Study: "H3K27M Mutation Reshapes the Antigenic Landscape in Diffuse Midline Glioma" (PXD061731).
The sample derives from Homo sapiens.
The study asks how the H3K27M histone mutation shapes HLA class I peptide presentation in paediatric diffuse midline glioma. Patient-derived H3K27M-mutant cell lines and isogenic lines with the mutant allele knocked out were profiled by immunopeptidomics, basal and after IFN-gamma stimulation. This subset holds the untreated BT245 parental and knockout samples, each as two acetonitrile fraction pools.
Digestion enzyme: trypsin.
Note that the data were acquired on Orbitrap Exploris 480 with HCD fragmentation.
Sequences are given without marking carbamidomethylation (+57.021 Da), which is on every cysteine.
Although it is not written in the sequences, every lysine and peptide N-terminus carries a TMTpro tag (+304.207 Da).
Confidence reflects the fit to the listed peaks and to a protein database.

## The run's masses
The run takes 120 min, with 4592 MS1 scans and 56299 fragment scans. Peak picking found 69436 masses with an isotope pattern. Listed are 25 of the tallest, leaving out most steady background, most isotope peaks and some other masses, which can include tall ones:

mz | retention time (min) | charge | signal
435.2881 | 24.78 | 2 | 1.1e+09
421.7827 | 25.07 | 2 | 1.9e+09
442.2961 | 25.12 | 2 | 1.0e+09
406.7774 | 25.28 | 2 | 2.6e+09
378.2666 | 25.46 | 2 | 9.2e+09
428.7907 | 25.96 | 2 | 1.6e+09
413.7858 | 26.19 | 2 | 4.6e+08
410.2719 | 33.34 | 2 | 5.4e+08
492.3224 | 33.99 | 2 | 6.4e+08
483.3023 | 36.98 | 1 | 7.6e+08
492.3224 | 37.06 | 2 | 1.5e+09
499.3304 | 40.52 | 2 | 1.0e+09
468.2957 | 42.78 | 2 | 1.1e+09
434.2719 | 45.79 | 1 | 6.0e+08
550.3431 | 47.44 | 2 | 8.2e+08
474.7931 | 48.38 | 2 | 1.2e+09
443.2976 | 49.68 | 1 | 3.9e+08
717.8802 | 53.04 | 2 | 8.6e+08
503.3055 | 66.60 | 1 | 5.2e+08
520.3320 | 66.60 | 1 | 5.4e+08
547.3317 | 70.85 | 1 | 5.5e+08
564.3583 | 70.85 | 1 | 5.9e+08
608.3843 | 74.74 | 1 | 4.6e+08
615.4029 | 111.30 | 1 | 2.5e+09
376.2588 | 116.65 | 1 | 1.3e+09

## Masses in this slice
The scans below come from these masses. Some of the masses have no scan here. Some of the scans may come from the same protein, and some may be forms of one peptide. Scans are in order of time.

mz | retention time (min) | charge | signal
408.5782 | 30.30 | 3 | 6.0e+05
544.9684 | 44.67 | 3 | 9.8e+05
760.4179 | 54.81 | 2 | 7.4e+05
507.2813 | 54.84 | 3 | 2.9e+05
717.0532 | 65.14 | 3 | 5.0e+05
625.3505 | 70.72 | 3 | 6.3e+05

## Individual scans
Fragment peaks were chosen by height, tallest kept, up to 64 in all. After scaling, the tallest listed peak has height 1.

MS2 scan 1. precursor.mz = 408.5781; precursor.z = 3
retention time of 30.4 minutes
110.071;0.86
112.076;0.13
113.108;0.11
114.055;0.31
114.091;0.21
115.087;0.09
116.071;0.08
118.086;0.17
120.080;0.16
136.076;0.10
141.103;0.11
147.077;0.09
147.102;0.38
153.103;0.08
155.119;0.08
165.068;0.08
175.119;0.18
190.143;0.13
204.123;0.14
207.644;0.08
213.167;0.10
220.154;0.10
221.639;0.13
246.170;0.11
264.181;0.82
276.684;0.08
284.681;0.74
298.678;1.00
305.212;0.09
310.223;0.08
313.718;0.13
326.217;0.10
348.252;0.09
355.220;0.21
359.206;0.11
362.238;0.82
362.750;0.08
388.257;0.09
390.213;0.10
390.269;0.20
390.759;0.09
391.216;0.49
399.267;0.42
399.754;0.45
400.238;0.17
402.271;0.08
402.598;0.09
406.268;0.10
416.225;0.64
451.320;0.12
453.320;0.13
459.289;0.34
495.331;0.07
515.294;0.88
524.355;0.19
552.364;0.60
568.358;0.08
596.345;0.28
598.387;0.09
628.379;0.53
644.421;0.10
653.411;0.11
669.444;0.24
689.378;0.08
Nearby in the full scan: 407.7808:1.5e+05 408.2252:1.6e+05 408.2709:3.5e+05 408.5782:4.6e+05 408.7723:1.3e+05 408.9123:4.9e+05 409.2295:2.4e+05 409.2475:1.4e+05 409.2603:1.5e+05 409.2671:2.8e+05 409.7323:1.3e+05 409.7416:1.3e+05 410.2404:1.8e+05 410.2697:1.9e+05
Fragment ions:
y1 +R	175.119
y3 +PS	359.206
y4 +G	416.225
y5 +V	515.294
y6 +L	628.379
b1 +G	362.238
b2 +P	459.289
b3 +H	596.345
b3²⁺	298.678
b4²⁺ +L	355.220
a3	568.358
imm. H	110.071
tag ion	305.212
Potential peptides:
1. GPHLVGPSR	99%

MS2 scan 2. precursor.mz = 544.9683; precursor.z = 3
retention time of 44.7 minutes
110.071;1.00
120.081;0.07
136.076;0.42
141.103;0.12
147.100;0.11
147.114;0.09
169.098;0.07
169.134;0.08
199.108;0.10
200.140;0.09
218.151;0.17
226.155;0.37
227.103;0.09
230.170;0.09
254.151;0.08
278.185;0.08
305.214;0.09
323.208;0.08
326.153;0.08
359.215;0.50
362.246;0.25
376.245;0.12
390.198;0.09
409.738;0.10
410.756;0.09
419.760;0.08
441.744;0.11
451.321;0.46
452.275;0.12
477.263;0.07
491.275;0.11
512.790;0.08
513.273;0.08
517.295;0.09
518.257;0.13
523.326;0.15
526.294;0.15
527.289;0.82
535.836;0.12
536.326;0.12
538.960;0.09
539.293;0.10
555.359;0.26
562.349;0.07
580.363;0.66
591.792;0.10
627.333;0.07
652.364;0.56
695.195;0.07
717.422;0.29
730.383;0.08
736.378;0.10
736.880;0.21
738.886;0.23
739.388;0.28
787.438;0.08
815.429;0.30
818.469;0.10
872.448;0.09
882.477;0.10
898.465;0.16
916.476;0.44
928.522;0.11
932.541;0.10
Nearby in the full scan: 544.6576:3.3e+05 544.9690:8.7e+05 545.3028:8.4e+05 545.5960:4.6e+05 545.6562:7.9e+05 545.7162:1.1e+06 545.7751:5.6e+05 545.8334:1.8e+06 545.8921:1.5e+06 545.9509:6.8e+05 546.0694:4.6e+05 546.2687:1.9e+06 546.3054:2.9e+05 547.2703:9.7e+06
Fragment ions:
y1 +K	451.321
y2 +E	580.363
y3 +H	717.422
y3²⁺	359.215
y4 +T	818.469
y4²⁺	409.738
y5²⁺ +Y	491.275
b2 +FA	523.326
b3 +E	652.364
b4 +Y	815.429
b5 +T	916.476
b7²⁺ +HE	591.792
y2-H2O	562.349
b5-H2O	898.465
a4	787.438
parent-H2O³⁺	538.960
parent-NH3³⁺	539.293
imm. H	110.071
imm. F	120.081
imm. Y	136.076
tag ion	305.214
Potential peptides:
1. FAEYTHEK	99%

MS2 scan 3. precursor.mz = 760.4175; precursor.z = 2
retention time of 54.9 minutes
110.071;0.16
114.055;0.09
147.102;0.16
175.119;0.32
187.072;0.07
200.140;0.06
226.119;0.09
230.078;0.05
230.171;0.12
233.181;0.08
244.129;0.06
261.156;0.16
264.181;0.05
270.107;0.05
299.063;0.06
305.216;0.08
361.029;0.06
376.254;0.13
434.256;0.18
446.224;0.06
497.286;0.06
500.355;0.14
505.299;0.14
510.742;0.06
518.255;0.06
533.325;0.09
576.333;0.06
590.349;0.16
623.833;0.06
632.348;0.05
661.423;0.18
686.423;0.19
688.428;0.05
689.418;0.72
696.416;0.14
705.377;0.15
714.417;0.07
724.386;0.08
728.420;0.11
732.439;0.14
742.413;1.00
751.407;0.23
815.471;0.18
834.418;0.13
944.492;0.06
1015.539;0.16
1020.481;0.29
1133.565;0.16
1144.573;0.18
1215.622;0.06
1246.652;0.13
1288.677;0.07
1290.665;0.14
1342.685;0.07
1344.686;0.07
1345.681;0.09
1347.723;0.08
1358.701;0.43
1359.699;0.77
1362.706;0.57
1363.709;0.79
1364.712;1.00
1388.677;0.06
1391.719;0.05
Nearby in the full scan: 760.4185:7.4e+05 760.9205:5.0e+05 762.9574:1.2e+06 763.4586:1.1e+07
Fragment ions:
y1 +R	175.119
y4 +LLV	500.355
y6 +GE	686.423
y7 +E	815.471
y8 +Q[Deamidated]	944.492
y9 +A	1015.539
y10 +E	1144.573
b1 +A	376.254
b2 +E	505.299
b3 +A	576.333
b4 +Q[Deamidated]	705.377
b5 +E	834.418
b7 +GE	1020.481
b8 +L	1133.565
b9 +L	1246.652
parent-H2O²⁺	751.407
tag ion	305.216
Potential peptides:
1. AEAQ[Deamidated]EGELLVR	99%

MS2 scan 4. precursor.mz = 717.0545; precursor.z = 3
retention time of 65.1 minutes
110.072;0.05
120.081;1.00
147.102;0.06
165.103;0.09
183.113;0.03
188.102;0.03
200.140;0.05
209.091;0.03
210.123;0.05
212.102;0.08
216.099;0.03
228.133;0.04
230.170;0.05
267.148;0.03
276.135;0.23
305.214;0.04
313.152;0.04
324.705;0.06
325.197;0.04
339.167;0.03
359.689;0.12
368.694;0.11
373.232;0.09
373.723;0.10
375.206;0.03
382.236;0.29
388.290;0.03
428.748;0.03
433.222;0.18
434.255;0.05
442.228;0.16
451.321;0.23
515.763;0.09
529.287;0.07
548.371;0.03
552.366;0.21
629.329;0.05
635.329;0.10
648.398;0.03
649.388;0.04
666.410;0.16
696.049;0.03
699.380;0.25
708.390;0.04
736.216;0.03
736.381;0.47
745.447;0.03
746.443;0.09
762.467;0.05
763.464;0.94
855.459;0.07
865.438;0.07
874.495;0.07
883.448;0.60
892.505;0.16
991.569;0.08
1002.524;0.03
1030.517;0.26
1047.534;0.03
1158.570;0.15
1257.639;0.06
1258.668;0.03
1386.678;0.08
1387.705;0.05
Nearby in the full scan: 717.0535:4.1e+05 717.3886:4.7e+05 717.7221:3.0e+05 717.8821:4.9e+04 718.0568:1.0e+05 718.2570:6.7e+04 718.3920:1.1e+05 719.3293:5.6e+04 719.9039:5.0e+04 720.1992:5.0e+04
Fragment ions:
y1 +K	451.321
y2 +T	552.366
y3 +N	666.410
y4 +P	763.464
y4²⁺	382.236
y5 +E	892.505
y6 +V	991.569
b1 +E	434.255
b3 +SN	635.329
b4 +T	736.381
b5 +F	883.448
b6 +F	1030.517
b7 +Q	1158.570
b8 +V	1257.639
b9 +E	1386.678
y3-H2O	648.398
y3-NH3	649.388
y3-H2O²⁺	324.705
y3-NH3²⁺	325.197
y4-H2O	745.447
y4-NH3	746.443
y4-H2O²⁺	373.232
y4-NH3²⁺	373.723
y5-H2O	874.495
b5-H2O	865.438
a4	708.390
a5	855.459
a6	1002.524
int(NT-CO)	188.102
int(QV-CO)	200.140
int(PN)	212.102
int(NT)	216.099
int(QV)	228.133
int(FQ)	276.135
int(PNT)	313.152
int(FQV)	375.206
imm. F	120.081
tag ion	305.214
Potential peptides:
1. ESNTFFQVEPNTK	99%

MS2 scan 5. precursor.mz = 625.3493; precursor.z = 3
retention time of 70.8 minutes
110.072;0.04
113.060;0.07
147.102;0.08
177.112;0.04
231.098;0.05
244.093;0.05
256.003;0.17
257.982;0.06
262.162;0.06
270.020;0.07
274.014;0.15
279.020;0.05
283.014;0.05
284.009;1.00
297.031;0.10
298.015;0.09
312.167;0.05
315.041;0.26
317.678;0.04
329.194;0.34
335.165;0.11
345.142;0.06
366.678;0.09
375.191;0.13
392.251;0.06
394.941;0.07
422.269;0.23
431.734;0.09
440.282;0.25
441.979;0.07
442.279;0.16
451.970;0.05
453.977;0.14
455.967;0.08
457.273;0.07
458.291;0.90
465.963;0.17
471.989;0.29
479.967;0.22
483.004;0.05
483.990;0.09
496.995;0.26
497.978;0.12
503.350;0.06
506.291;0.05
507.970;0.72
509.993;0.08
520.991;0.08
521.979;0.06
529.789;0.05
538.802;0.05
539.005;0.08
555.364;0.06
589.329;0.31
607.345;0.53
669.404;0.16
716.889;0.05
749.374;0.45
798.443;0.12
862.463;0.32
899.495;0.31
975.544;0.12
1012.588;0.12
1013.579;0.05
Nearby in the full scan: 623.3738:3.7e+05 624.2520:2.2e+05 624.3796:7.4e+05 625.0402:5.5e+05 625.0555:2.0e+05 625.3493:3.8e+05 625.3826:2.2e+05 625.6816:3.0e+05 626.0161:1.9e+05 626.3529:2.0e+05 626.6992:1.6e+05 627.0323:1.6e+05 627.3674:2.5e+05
Fragment ions:
y3 +PGR	329.194
y4 +L	442.279
y5 +L	555.364
y6 +N	669.404
y7 +E	798.443
y8 +T	899.495
y9 +I	1012.588
b1 +S	392.251
b2 +N	506.291
b4 +QD	749.374
b5 +L	862.463
b6 +I	975.544
y3-NH3	312.167
int(TEN)	345.142
int(LITE)	457.273
y9 isotope	1013.579
Potential peptides:
1. SNQDLITENLLPGR	99%

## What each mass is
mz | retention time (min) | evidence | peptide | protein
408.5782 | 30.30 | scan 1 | GPHLVGPSR | RYR1
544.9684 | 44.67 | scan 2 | FAEYTHEK | RYR1
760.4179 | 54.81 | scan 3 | AEAQ[Deamidated]EGELLVR | RYR1
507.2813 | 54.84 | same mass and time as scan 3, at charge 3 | AEAQ[Deamidated]EGELLVR | RYR1
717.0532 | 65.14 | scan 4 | ESNTFFQVEPNTK | RYR1
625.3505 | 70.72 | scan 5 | SNQDLITENLLPGR | RYR1

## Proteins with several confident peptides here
- Scans 1, 2, 3, 4 and 5: 5 peptides of Ryanodine receptor 1 (RYR1, P21817). These scans cover residues 615-628, 835-843, 1534-1546, 2758-2765 and 3385-3395 of its 5038 residues.